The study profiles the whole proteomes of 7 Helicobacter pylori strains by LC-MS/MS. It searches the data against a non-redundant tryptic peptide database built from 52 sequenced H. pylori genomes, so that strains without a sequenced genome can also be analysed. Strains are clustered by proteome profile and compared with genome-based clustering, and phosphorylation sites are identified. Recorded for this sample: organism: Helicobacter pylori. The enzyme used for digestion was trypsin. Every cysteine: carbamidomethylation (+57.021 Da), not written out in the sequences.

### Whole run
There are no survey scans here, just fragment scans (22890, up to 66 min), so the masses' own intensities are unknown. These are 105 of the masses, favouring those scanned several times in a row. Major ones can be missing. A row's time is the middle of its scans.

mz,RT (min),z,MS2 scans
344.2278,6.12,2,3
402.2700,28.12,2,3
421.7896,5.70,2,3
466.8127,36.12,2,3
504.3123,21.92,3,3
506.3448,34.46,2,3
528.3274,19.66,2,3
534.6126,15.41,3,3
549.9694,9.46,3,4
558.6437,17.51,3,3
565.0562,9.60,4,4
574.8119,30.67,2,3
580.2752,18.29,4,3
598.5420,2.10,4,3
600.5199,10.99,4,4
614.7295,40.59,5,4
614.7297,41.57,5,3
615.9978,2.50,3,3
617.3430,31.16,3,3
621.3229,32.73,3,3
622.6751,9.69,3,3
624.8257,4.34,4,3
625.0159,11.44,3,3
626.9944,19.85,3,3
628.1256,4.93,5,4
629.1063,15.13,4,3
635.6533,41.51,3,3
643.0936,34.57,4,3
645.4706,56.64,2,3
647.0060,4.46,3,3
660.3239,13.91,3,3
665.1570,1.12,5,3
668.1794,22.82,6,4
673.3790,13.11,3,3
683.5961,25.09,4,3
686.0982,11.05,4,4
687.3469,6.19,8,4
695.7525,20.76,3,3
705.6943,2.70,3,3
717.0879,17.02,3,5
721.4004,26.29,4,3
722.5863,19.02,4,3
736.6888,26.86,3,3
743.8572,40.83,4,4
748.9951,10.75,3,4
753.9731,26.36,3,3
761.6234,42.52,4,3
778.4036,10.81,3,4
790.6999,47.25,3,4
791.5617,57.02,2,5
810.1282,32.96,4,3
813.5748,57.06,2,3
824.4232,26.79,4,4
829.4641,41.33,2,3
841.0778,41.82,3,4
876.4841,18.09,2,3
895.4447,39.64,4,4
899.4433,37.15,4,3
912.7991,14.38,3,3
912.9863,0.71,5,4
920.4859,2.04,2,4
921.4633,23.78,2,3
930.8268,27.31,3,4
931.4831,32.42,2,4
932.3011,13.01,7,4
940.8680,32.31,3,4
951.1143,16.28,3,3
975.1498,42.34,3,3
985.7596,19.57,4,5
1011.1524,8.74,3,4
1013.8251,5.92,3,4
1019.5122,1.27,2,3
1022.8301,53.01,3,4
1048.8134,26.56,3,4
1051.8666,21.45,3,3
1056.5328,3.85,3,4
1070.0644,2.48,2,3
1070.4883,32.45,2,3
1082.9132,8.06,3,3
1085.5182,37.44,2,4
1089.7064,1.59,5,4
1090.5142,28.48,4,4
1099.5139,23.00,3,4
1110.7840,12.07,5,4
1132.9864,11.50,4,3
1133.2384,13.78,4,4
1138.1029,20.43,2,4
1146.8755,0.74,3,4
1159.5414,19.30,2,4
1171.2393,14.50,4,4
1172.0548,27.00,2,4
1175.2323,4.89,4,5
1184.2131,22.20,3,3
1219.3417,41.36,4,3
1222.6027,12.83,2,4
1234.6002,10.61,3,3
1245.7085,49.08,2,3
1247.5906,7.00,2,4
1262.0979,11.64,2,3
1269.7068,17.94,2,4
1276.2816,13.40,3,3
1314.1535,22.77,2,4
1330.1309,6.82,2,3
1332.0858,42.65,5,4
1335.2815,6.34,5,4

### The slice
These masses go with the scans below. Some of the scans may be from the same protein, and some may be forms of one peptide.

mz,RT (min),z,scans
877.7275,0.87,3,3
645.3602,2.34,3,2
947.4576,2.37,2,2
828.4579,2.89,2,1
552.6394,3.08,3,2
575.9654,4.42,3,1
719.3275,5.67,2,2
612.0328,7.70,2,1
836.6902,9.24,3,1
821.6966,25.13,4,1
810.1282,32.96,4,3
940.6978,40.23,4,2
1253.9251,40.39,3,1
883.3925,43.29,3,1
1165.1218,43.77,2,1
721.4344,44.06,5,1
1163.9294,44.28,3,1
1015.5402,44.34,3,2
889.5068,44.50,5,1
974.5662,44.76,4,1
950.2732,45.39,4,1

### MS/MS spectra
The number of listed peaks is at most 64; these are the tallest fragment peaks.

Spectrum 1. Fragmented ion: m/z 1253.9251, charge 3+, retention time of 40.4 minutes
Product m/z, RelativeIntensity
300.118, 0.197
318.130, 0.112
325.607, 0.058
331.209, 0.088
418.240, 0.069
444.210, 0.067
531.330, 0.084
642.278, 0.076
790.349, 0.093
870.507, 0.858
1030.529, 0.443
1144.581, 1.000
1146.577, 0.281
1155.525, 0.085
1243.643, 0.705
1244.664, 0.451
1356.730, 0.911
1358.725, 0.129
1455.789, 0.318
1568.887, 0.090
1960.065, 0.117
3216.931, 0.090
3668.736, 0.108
Suggested sequence: TTDLNNMCMFDGYTHYLNLVLVNCPIELSGVR (prob. 90%)
Protein: Urease accessory protein UreH (ureH, Q09067)
Peak identities:
331.21	y3
418.24	y4
531.33	y5
870.51	y8
1030.53	y9
1144.58	y10
1243.64	y11
1356.73	y12
1455.79	y13
1568.89	y14
318.13	b3
790.35	b7
300.12	b3-H2O
642.28	b6-NH3
444.21	internal TDLN

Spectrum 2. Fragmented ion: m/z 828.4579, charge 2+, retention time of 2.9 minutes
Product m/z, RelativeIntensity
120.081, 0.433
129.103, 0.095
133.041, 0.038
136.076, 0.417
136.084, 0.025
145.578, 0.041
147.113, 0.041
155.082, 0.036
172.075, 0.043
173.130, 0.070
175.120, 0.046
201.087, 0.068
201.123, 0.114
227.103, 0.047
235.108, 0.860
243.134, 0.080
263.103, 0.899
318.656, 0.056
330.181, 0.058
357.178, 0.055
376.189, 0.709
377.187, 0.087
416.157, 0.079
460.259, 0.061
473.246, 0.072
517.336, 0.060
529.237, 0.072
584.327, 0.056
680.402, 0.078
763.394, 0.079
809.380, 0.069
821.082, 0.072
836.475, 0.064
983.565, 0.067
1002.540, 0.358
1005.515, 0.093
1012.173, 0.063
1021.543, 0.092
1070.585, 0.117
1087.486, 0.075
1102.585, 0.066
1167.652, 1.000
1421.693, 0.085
Suggested sequence: DFILPSFGVYASLVK (prob. 99%)
Protein: Riboflavin biosynthesis protein (B0X69_03680, A0A2A6T345)
Peak identities:
147.11	y1
517.34	y5
680.40	y6
983.57	y9
1070.59	y10
1167.65	y11
584.33	y11^2+
263.10	b2
376.19	b3
129.10	y1-H2O
235.11	a2
173.13	internal SL-CO
201.12	internal SL
120.08	immonium F
136.08	immonium Y

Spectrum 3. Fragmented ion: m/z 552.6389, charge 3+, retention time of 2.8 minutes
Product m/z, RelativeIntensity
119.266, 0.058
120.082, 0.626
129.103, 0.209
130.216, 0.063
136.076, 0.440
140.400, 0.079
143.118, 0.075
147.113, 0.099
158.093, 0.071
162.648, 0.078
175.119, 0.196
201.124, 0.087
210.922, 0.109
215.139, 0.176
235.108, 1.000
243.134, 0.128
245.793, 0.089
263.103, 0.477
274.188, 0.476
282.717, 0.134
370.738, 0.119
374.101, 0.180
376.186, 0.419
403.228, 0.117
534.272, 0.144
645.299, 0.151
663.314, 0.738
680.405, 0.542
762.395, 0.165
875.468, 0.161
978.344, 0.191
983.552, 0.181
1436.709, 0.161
Same neutral mass as scan 2, at another charge and at about the same time. Recurring here: that scan's b2, b3, y1, y6 and y9.
Suggested sequence: DFILPSFGVYASLVK (prob. 90%)
Protein: Riboflavin biosynthesis protein (B0X69_03680, A0A2A6T345)
Peak identities:
147.11	y1
680.41	y6
983.55	y9
263.10	b2
376.19	b3
129.10	y1-H2O
215.14	y4-NH3^2+
235.11	a2
201.12	internal SL
120.08	immonium F
136.08	immonium Y
Probable second peptide in the scan: QDM[Oxidation]VDDQELLELVEMEVR (4+, m/z 552.51): y1 175.12, y2 274.19, y3 403.23, y4 534.27, y5 663.31, y7 875.47

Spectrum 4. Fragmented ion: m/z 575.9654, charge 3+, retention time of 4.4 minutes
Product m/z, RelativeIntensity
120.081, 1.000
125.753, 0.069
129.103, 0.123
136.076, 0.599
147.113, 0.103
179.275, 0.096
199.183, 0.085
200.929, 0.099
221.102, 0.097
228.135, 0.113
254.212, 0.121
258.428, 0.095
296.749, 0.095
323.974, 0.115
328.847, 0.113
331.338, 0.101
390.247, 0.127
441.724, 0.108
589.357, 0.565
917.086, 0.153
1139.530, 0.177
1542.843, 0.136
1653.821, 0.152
Suggested sequence: unidentified

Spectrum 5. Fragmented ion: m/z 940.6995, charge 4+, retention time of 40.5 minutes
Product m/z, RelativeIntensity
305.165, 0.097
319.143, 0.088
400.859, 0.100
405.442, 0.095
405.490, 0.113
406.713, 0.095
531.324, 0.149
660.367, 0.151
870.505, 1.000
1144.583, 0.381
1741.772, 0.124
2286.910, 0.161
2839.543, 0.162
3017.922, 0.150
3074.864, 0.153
The same neutral mass as scan 1, at another charge and at about the same time. Shared peaks include that scan's y5, y8 and y10.
Suggested sequence: TTDLNNMCMFDGYTHYLNLVLVNCPIELSGVR (prob. 60%); or something else (prob. 40%)
Protein: Urease accessory protein UreH (ureH, Q09067), if the peptide is right
Peak identities:
531.32	y5
660.37	y6
870.51	y8
1144.58	y10

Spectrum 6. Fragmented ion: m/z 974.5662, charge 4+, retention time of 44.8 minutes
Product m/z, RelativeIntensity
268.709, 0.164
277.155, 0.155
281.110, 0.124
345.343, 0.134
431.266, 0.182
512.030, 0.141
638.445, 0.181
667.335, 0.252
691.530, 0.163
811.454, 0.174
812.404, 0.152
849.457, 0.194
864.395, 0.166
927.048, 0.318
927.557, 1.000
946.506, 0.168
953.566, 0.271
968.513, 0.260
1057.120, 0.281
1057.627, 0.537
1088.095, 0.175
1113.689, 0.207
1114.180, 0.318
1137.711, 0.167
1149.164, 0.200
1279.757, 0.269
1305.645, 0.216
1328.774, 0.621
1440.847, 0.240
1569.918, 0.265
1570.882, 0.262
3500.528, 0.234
Suggested sequence: IYYNISITALSVFIALFIGLIELFQVVSEKLHLK (prob. 90%)
Protein: Nickel/cobalt efflux system (HG562_02085, A0A1Q2QDZ8)
Peak identities:
638.45	y5
953.57	y8
1440.85	y12
1569.92	y13
927.05	y16^2+
1057.12	y18^2+
1113.69	y19^2+
1149.16	y20^2+
1328.77	y23^2+
277.16	b2
667.34	b5
968.51	b8
849.46	b7-H2O
431.27	internal VFIA
1057.63	y18^2+ M+1

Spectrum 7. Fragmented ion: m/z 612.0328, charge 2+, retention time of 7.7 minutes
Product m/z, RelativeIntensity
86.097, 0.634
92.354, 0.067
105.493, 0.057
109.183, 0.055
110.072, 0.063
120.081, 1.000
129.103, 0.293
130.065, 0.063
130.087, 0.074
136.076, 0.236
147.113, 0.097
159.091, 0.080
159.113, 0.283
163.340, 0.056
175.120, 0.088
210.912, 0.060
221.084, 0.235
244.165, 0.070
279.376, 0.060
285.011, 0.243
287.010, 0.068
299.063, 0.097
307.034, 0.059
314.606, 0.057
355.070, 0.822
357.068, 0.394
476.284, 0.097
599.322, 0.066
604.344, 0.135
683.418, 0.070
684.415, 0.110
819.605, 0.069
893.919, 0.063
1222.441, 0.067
Suggested sequence: no confident match

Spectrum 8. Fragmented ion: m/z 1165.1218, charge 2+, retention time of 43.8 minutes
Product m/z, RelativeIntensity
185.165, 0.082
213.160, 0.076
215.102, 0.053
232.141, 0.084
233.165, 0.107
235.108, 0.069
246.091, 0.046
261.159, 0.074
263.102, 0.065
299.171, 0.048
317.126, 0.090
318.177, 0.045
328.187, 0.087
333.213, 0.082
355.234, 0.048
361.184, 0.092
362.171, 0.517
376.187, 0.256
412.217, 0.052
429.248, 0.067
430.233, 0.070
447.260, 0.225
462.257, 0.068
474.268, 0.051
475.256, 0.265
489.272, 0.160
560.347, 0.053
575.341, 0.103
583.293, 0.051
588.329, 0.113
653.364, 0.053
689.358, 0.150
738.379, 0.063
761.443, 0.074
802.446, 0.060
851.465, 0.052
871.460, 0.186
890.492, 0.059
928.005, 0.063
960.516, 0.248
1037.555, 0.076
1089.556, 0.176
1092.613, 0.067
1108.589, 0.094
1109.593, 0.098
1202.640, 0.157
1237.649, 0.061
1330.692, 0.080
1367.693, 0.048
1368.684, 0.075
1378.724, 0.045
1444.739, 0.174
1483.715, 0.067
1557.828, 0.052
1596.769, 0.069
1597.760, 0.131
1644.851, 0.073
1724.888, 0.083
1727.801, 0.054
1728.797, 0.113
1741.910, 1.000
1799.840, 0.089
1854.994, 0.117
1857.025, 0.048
Suggested sequence: VDFILPSLNQLEGTITNIEGR (prob. 99%)
Protein: a variant or close relative of NADH-quinone oxidoreductase subunit G (EGV97_01445, A0A7Z6V1K2)
Peak identities:
232.14	y2
361.18	y3
474.27	y4
689.36	y6
802.45	y7
960.52	y9
1089.56	y10
1202.64	y11
1330.69	y12
1444.74	y13
1557.83	y14
1644.85	y15
871.46	y16^2+
1854.99	y17
928.01	y17^2+
215.10	b2
362.17	b3
475.26	b4
1109.59	b10-H2O
447.26	a4
233.17	internal FI-CO
235.11	internal DF-CO
261.16	internal FI
263.10	internal DF
376.19	internal DFI
412.22	internal PSLN
430.23	internal TITN
489.27	internal DFIL
653.36	internal PSLNQL

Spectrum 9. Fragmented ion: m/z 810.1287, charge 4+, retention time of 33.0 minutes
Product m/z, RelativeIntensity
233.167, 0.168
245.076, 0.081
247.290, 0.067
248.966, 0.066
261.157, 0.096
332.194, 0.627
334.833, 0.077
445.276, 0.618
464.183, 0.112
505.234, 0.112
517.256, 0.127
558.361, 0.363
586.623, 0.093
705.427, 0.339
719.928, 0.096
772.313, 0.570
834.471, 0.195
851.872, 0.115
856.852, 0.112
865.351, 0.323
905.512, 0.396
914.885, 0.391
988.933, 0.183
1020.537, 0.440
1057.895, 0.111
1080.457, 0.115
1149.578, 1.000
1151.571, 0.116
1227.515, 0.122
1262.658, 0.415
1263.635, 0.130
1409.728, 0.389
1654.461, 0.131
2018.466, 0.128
Suggested sequence: GGHTEHFQGEFSNDWVFLEDAEFILNAK (prob. 99%)
Protein: hydroxymethylpyrimidine kinase (BCM300_00889, A0A238GVG5)
Peak identities:
332.19	y3
445.28	y4
558.36	y5
705.43	y6
834.47	y7
905.51	y8
1020.54	y9
1149.58	y10
1262.66	y11
1409.73	y12
1080.46	b10
1227.52	b11
772.31	b14^2+
865.35	b15^2+
914.89	b16^2+
233.17	internal FL-CO
245.08	internal ED
261.16	internal FL

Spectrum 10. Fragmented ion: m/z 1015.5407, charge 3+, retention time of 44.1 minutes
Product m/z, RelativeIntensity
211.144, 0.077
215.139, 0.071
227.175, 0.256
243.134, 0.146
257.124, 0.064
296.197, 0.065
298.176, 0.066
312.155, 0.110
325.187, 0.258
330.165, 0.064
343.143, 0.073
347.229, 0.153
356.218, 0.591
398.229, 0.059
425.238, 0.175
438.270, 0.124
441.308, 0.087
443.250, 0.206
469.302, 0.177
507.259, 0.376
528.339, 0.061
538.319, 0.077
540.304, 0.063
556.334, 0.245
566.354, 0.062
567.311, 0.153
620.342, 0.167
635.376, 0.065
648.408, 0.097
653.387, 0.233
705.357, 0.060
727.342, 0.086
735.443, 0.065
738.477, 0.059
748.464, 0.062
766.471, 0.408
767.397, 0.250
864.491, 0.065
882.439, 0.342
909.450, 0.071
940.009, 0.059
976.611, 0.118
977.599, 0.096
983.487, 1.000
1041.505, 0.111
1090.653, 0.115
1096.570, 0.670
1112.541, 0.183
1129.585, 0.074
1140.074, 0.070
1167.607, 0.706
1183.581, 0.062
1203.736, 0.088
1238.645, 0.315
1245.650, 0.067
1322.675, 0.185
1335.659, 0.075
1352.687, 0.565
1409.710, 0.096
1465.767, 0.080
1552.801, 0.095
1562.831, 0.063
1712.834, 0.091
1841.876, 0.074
Suggested sequence: LLEISPLPINIECSINAAITDFLCSLK (prob. 99%)
Protein: Pyridoxine 5'-phosphate synthase (pdxJ, A0A6F8EW83)
Peak identities:
347.23	y3
507.26	y4
620.34	y5
882.44	y7
983.49	y8
1096.57	y9
1167.61	y10
1238.65	y11
1352.69	y12
1465.77	y13
1552.80	y14
1712.83	y15
1841.88	y16
1140.07	y20^2+
1409.71	y25^2+
227.18	b2
356.22	b3
469.30	b4
556.33	b5
653.39	b6
766.47	b7
976.61	b9
1090.65	b10
1203.74	b11
1335.66	y12-NH3
538.32	b5-H2O
635.38	b6-H2O
748.46	b7-H2O
441.31	a4
528.34	a5
738.48	a7
211.14	internal PL
215.14	internal IT
243.13	internal LE
257.12	internal NAA
298.18	internal ISP
312.16	internal EIS-H2O
325.19	internal PIN
330.17	internal EIS
438.27	internal LPIN
443.25	internal LEIS
567.31	internal PINIE
648.41	internal PLPINI
727.34	internal PINIEC

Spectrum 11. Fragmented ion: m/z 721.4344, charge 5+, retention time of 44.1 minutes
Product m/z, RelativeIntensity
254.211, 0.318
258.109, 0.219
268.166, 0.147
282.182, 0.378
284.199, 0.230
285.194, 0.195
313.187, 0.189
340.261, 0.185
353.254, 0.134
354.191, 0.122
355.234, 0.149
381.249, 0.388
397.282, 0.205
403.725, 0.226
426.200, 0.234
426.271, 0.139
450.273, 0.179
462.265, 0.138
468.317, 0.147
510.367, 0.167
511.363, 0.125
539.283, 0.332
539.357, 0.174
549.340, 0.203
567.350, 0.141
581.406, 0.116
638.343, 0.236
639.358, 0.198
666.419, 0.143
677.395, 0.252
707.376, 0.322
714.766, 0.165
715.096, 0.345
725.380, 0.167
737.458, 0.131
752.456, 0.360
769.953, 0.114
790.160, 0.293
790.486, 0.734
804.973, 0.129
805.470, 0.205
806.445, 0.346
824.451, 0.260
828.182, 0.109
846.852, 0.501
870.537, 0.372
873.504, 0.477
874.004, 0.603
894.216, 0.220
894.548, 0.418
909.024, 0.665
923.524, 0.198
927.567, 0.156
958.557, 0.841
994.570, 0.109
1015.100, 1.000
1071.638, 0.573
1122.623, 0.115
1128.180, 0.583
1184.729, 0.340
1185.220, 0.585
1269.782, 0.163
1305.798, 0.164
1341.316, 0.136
Suggested sequence: AGEPAIVSVVAAGIILILVAHAFLALRKFPINYR (prob. 99%)
Protein: Fumarate reductase cytochrome b subunit (frdC, O06912)
Peak identities:
804.97	y13^2+
873.50	y14^2+
909.02	y15^2+
958.56	y16^2+
1015.10	y17^2+
1071.64	y18^2+
714.77	y18^3+
1128.18	y19^2+
752.46	y19^3+
1184.73	y20^2+
790.16	y20^3+
1269.78	y22^2+
846.85	y22^3+
870.54	y23^3+
894.22	y24^3+
258.11	b3
426.20	b5
539.28	b6
638.34	b7
725.38	b8
824.45	b9
923.52	b10
994.57	b11
1122.62	b13
707.38	b8-H2O
806.45	b9-H2O
282.18	internal PAI
284.20	internal AIV
313.19	internal AAGI
340.26	internal IIL
355.23	internal AGII
381.25	internal PAIV
397.28	internal GIIL
567.35	internal PAIVSV
715.10	y18^3+ M+1
805.47	y13^2+ M+1
874.00	y14^2+ M+1
894.55	y24^3+ M+1
1185.22	y20^2+ M+1

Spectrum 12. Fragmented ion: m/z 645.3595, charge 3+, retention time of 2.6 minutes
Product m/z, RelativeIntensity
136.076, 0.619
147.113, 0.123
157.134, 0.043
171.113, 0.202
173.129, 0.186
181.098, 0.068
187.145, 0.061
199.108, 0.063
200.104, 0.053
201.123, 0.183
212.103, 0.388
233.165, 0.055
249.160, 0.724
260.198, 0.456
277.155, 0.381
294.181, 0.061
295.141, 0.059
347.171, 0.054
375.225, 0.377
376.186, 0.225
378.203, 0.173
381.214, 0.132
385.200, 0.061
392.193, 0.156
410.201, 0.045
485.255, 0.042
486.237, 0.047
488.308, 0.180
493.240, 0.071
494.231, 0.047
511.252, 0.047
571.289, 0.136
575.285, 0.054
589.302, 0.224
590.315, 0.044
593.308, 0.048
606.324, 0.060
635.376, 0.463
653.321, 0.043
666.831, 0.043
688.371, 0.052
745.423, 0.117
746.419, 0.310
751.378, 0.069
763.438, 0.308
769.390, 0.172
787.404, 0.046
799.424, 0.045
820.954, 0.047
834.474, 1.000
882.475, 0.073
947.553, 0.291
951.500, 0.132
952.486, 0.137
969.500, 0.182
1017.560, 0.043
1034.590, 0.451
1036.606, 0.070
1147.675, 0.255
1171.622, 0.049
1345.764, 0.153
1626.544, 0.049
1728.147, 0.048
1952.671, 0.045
Suggested sequence: LYTPNPTLSLAQFLDLK (prob. 99%)
Protein: Chromosomal replication initiator protein DnaA (dnaA, O26057)
Peak identities:
147.11	y1
260.20	y2
375.23	y3
488.31	y4
635.38	y5
763.44	y6
834.47	y7
947.55	y8
1034.59	y9
1147.68	y10
1345.76	y12
277.16	b2
378.20	b3
589.30	b5
787.40	b7
745.42	y6-H2O
746.42	y6-NH3
1017.56	y9-NH3
820.95	y15-NH3^2+
571.29	b5-H2O
769.39	b7-H2O
882.48	b8-H2O
969.50	b9-H2O
249.16	a2
171.11	internal TP-CO
173.13	internal LS-CO
181.10	internal TP-H2O
199.11	internal TP
200.10	internal AQ
201.12	internal LS
212.10	internal PN
347.17	internal AQF
376.19	internal FLD
410.20	internal TPNP
136.08	immonium Y

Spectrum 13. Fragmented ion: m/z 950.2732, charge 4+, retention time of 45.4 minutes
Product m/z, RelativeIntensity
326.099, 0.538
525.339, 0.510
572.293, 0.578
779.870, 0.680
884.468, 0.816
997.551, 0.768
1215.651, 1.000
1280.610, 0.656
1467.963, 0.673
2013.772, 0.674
Suggested sequence: LLNALQSLEFTDLGYYLVGLFVIAFLGSFFLWK (prob. 60%); or something else (prob. 40%)
Protein: Nickel/cobalt efflux system (HG562_02085, A0A1Q2QDZ8), if the peptide is right
Peak identities:
884.47	y7
997.55	y8
1215.65	y10
525.34	b5

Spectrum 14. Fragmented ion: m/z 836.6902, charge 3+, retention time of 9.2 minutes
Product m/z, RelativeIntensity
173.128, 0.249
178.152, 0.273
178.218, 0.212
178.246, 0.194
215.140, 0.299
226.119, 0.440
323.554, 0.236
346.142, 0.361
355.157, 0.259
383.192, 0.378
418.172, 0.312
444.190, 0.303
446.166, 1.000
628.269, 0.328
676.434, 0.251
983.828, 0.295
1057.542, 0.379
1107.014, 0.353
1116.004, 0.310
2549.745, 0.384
Suggested sequence: unassigned

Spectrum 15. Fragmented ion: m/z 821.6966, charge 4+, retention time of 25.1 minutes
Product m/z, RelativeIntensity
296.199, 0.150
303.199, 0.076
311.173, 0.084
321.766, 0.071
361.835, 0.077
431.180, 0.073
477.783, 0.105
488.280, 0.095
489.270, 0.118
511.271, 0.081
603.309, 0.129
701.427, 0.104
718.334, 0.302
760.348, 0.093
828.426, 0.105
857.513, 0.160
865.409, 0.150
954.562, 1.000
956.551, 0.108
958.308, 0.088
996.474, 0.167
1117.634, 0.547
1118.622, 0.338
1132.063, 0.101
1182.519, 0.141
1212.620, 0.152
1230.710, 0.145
Suggested sequence: VTIMPN[Deamidated]VVIGEGVEIGENSLIYPGVVIADGVK as its M+1 isotope (prob. 25%); or VTIMPNVVIGEGVEIGEN[Deamidated]SLIYPGVVIADGVK as its M+1 isotope (prob. 20%); or VTIMPNVVIGEGVEIGENSLIYPGVVIADGVK as its M+2 isotope (prob. 15%); or something else (prob. 40%)
The extra dalton could be deamidation or an isotope peak.
Protein: UDP-3-O-acylglucosamine N-acyltransferase (lpxD, Q9ZMN6), if the peptide is right
Peak identities (first sequence):
303.20	y3
489.27	y5
701.43	y7
857.51	y9
954.56	y10
477.78	y10^2+
1117.63	y11
1230.71	y12
296.20	b3-H2O

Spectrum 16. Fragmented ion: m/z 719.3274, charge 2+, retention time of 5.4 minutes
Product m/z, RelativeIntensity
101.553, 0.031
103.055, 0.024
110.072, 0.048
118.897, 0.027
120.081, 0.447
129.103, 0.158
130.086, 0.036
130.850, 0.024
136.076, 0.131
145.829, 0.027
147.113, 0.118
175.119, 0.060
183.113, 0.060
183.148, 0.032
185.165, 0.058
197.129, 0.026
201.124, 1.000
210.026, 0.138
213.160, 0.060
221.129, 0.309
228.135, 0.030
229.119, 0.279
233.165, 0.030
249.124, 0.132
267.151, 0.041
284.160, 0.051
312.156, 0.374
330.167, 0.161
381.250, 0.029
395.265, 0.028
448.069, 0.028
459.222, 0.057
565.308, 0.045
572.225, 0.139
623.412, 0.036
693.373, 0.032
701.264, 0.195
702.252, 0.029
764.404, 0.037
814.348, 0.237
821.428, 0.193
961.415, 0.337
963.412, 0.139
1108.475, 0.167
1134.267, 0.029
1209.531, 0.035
Suggested sequence: not identified

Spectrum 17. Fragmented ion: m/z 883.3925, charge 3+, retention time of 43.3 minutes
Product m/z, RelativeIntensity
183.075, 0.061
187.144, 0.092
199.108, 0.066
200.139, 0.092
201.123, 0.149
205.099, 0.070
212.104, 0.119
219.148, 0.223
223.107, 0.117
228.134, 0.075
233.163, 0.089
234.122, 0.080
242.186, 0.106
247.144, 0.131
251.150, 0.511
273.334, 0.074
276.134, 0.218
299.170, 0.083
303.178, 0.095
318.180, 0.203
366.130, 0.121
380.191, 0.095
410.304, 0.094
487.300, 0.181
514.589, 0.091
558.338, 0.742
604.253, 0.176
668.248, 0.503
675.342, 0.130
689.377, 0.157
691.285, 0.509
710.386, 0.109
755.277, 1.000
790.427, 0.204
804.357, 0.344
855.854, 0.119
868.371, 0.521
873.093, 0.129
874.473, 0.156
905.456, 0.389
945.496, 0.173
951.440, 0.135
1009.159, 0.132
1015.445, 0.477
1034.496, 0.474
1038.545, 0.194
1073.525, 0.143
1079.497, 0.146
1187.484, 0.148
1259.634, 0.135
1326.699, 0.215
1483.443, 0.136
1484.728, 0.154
Suggested sequence: FVAFGGDGASYDIGFQFISGCM[Oxidation]ER as its M+1 isotope (prob. 90%)
Protein: a variant or close relative of Pyruvate ferredoxin oxidoreductase (EGW01_02430, A0A2A6WT82)
Peak identities:
668.25	y5
755.28	y6
868.37	y7
1015.45	y8
247.14	b2
318.18	b3
1187.48	b12
604.25	y5-CH4SO
691.29	y6-CH4SO
951.44	y8-CH4SO
1079.50	y9-CH4SO
804.36	b9-H2O
219.15	a2
276.13	internal AFG
366.13	internal SYD

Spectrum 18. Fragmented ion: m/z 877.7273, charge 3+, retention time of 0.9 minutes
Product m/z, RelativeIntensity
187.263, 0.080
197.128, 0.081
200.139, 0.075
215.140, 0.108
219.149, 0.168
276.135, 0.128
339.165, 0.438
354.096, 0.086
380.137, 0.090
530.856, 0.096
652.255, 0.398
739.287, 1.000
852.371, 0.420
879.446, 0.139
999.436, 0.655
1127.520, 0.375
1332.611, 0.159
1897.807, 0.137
Suggested sequence: FVAFGGDGASYDIGFQFISGCMER (prob. 60%); or something else (prob. 40%)
Protein: a variant or close relative of Pyruvate ferredoxin oxidoreductase (EGW01_02430, A0A2A6WT82), if the peptide is right
Peak identities:
652.26	y5
739.29	y6
852.37	y7
999.44	y8
219.15	a2
276.14	internal FQ

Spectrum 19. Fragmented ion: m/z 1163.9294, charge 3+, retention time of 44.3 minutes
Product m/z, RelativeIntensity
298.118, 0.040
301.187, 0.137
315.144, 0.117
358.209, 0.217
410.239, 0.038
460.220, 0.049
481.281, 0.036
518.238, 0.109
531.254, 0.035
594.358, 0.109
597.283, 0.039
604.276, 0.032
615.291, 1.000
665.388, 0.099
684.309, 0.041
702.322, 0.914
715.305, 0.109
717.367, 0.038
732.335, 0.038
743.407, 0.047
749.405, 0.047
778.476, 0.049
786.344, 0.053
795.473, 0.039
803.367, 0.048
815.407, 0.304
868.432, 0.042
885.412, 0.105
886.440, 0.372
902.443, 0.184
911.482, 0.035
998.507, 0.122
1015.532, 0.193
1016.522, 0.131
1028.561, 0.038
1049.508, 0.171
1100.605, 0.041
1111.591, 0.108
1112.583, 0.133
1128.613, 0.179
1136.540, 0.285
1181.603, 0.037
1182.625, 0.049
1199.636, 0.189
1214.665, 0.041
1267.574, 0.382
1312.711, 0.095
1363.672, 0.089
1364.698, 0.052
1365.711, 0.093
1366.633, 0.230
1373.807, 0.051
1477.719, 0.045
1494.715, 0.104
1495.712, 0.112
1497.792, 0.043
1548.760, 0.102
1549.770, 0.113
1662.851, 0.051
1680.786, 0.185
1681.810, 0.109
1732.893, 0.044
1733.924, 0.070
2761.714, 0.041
Suggested sequence: ANSPAYQAVLLALNAAAGLWQVMSYAISPCGPGK (prob. 99%)
Protein: Outer membrane protein (F7218_02295, A0A7K1NZ56)
Peak identities:
301.19	y3
358.21	y4
518.24	y5
615.29	y6
702.32	y7
815.41	y8
886.44	y9
1049.51	y10
1136.54	y11
1267.57	y12
1366.63	y13
1494.72	y14
1680.79	y15
1181.60	y23^2+
604.28	b6
732.34	b7
803.37	b8
902.44	b9
1015.53	b10
1128.61	b11
1199.64	b12
1312.71	b13
1497.79	b15
684.31	y7-H2O
868.43	y9-H2O
715.31	b7-NH3
786.34	b8-NH3
885.41	b9-NH3
998.51	b10-NH3
1111.59	b11-NH3
1182.63	b12-NH3
1100.61	a11
315.14	internal WQ
460.22	internal PAYQ
531.25	internal PAYQA
1495.71	y14 M+1

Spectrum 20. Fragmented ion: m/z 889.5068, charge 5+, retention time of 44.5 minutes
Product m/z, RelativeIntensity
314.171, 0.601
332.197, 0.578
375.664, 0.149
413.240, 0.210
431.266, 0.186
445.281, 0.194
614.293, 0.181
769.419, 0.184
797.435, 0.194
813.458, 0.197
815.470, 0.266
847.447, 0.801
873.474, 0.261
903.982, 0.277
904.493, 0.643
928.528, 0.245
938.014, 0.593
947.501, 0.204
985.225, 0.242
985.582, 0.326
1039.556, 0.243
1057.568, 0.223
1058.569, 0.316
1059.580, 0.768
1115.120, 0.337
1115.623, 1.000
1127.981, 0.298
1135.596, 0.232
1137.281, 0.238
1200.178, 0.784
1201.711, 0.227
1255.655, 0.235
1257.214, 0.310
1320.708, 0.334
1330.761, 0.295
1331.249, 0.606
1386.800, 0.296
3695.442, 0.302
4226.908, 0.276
Suggested sequence: IYYNISITALSVFIALFIGLIELFQVVSEKLHLKFENR as its M+2 isotope (prob. 40%); or IYYNISITALSVFIALFIGLIELFQVVSEKLHLKFEN[Deamidated]R as its M+1 isotope (prob. 20%); or something else (prob. 40%)
The extra dalton could be deamidation or an isotope peak.
Protein: Nickel/cobalt efflux system (HG562_02085, A0A1Q2QDZ8), if the peptide is right
Peak identities (first sequence):
1058.57	y17^2+
1115.12	y18^2+
1200.18	y20^2+
1386.80	y23^2+
1039.56	b9
928.53	y15-H2O^2+
1135.60	b10-NH3
1320.71	b12-H2O
332.20	internal FIA
413.24	internal GLIE
431.27	internal VFIA
445.28	internal FIAL
1115.62	y18^2+ M+1

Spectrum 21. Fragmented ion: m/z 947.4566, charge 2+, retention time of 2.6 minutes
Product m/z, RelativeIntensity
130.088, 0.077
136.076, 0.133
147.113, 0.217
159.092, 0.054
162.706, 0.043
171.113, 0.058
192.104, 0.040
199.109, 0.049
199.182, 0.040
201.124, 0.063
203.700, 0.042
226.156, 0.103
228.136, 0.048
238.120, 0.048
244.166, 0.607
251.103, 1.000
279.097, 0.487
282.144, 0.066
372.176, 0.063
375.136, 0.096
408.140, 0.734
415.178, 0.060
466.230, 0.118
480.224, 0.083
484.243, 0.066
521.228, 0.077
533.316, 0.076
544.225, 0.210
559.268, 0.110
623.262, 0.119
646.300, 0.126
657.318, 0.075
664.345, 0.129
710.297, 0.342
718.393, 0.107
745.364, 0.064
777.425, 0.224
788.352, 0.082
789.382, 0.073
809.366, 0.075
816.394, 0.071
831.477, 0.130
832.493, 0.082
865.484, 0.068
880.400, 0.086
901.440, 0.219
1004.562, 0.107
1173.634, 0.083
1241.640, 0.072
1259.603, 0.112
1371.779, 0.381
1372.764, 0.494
Suggested sequence: DDLAEIMLLAVSPGM[Oxidation]M[Oxidation]R (prob. 95%)
Protein: Urease accessory protein UreH (ureH, Q09067)
Peak identities:
623.26	y5
710.30	y6
809.37	y7
880.40	y8
415.18	b4
544.23	b5
657.32	b6
788.35	b7
901.44	b8
559.27	y5-CH4SO
646.30	y6-CH4SO
745.36	y7-CH4SO

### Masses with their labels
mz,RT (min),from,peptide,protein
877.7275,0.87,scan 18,FVAFGGDGASYDIGFQFISGCMER (uncertain),"a variant or close relative of Pyruvate ferredoxin oxidoreductase (A0A2A6WT82), if the peptide is right"
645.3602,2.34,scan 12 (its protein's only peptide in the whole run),LYTPNPTLSLAQFLDLK,dnaA (rests on one peptide)
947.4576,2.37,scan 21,DDLAEIMLLAVSPGM[Oxidation]M[Oxidation]R,ureH
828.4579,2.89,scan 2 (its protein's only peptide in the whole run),DFILPSFGVYASLVK,Riboflavin biosynthesis protein (A0A2A6T345) (rests on one peptide)
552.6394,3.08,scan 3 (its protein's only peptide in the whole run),DFILPSFGVYASLVK,Riboflavin biosynthesis protein (A0A2A6T345) (rests on one peptide)
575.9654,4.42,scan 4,no label,-
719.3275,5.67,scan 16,no label,-
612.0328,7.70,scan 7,no label,-
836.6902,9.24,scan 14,no label,-
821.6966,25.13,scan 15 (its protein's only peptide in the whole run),VTIMPN[Deamidated]VVIGEGVEIGENSLIYPGVVIADGVK as its M+1 isotope (only a guess),"lpxD, if the peptide is right (rests on one peptide)"
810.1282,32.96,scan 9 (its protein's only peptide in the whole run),GGHTEHFQGEFSNDWVFLEDAEFILNAK,hydroxymethylpyrimidine kinase (A0A238GVG5) (rests on one peptide)
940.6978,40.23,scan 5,TTDLNNMCMFDGYTHYLNLVLVNCPIELSGVR (uncertain),"ureH, if the peptide is right"
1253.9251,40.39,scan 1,TTDLNNMCMFDGYTHYLNLVLVNCPIELSGVR,ureH
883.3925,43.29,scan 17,FVAFGGDGASYDIGFQFISGCM[Oxidation]ER as its M+1 isotope,a variant or close relative of Pyruvate ferredoxin oxidoreductase (A0A2A6WT82)
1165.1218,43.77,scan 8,VDFILPSLNQLEGTITNIEGR,a variant or close relative of NADH-quinone oxidoreductase subunit G (A0A7Z6V1K2)
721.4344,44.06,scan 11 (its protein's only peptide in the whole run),AGEPAIVSVVAAGIILILVAHAFLALRKFPINYR,frdC (rests on one peptide)
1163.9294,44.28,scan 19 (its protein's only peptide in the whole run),ANSPAYQAVLLALNAAAGLWQVMSYAISPCGPGK,Outer membrane protein (A0A7K1NZ56) (rests on one peptide)
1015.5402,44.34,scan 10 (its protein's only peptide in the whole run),LLEISPLPINIECSINAAITDFLCSLK,pdxJ (rests on one peptide)
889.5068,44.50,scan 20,IYYNISITALSVFIALFIGLIELFQVVSEKLHLKFENR as its M+2 isotope (only a guess),"Nickel/cobalt efflux system (A0A1Q2QDZ8), if the peptide is right"
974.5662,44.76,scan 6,IYYNISITALSVFIALFIGLIELFQVVSEKLHLK,Nickel/cobalt efflux system (A0A1Q2QDZ8)
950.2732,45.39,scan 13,LLNALQSLEFTDLGYYLVGLFVIAFLGSFFLWK (uncertain),"Nickel/cobalt efflux system (A0A1Q2QDZ8), if the peptide is right"

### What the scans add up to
- Scans 1 and 21: 2 peptides of Urease accessory protein UreH (ureH, Q09067). These scans cover residues 43-59 and 182-213 of its 265 residues. Scan 5 may belong here too.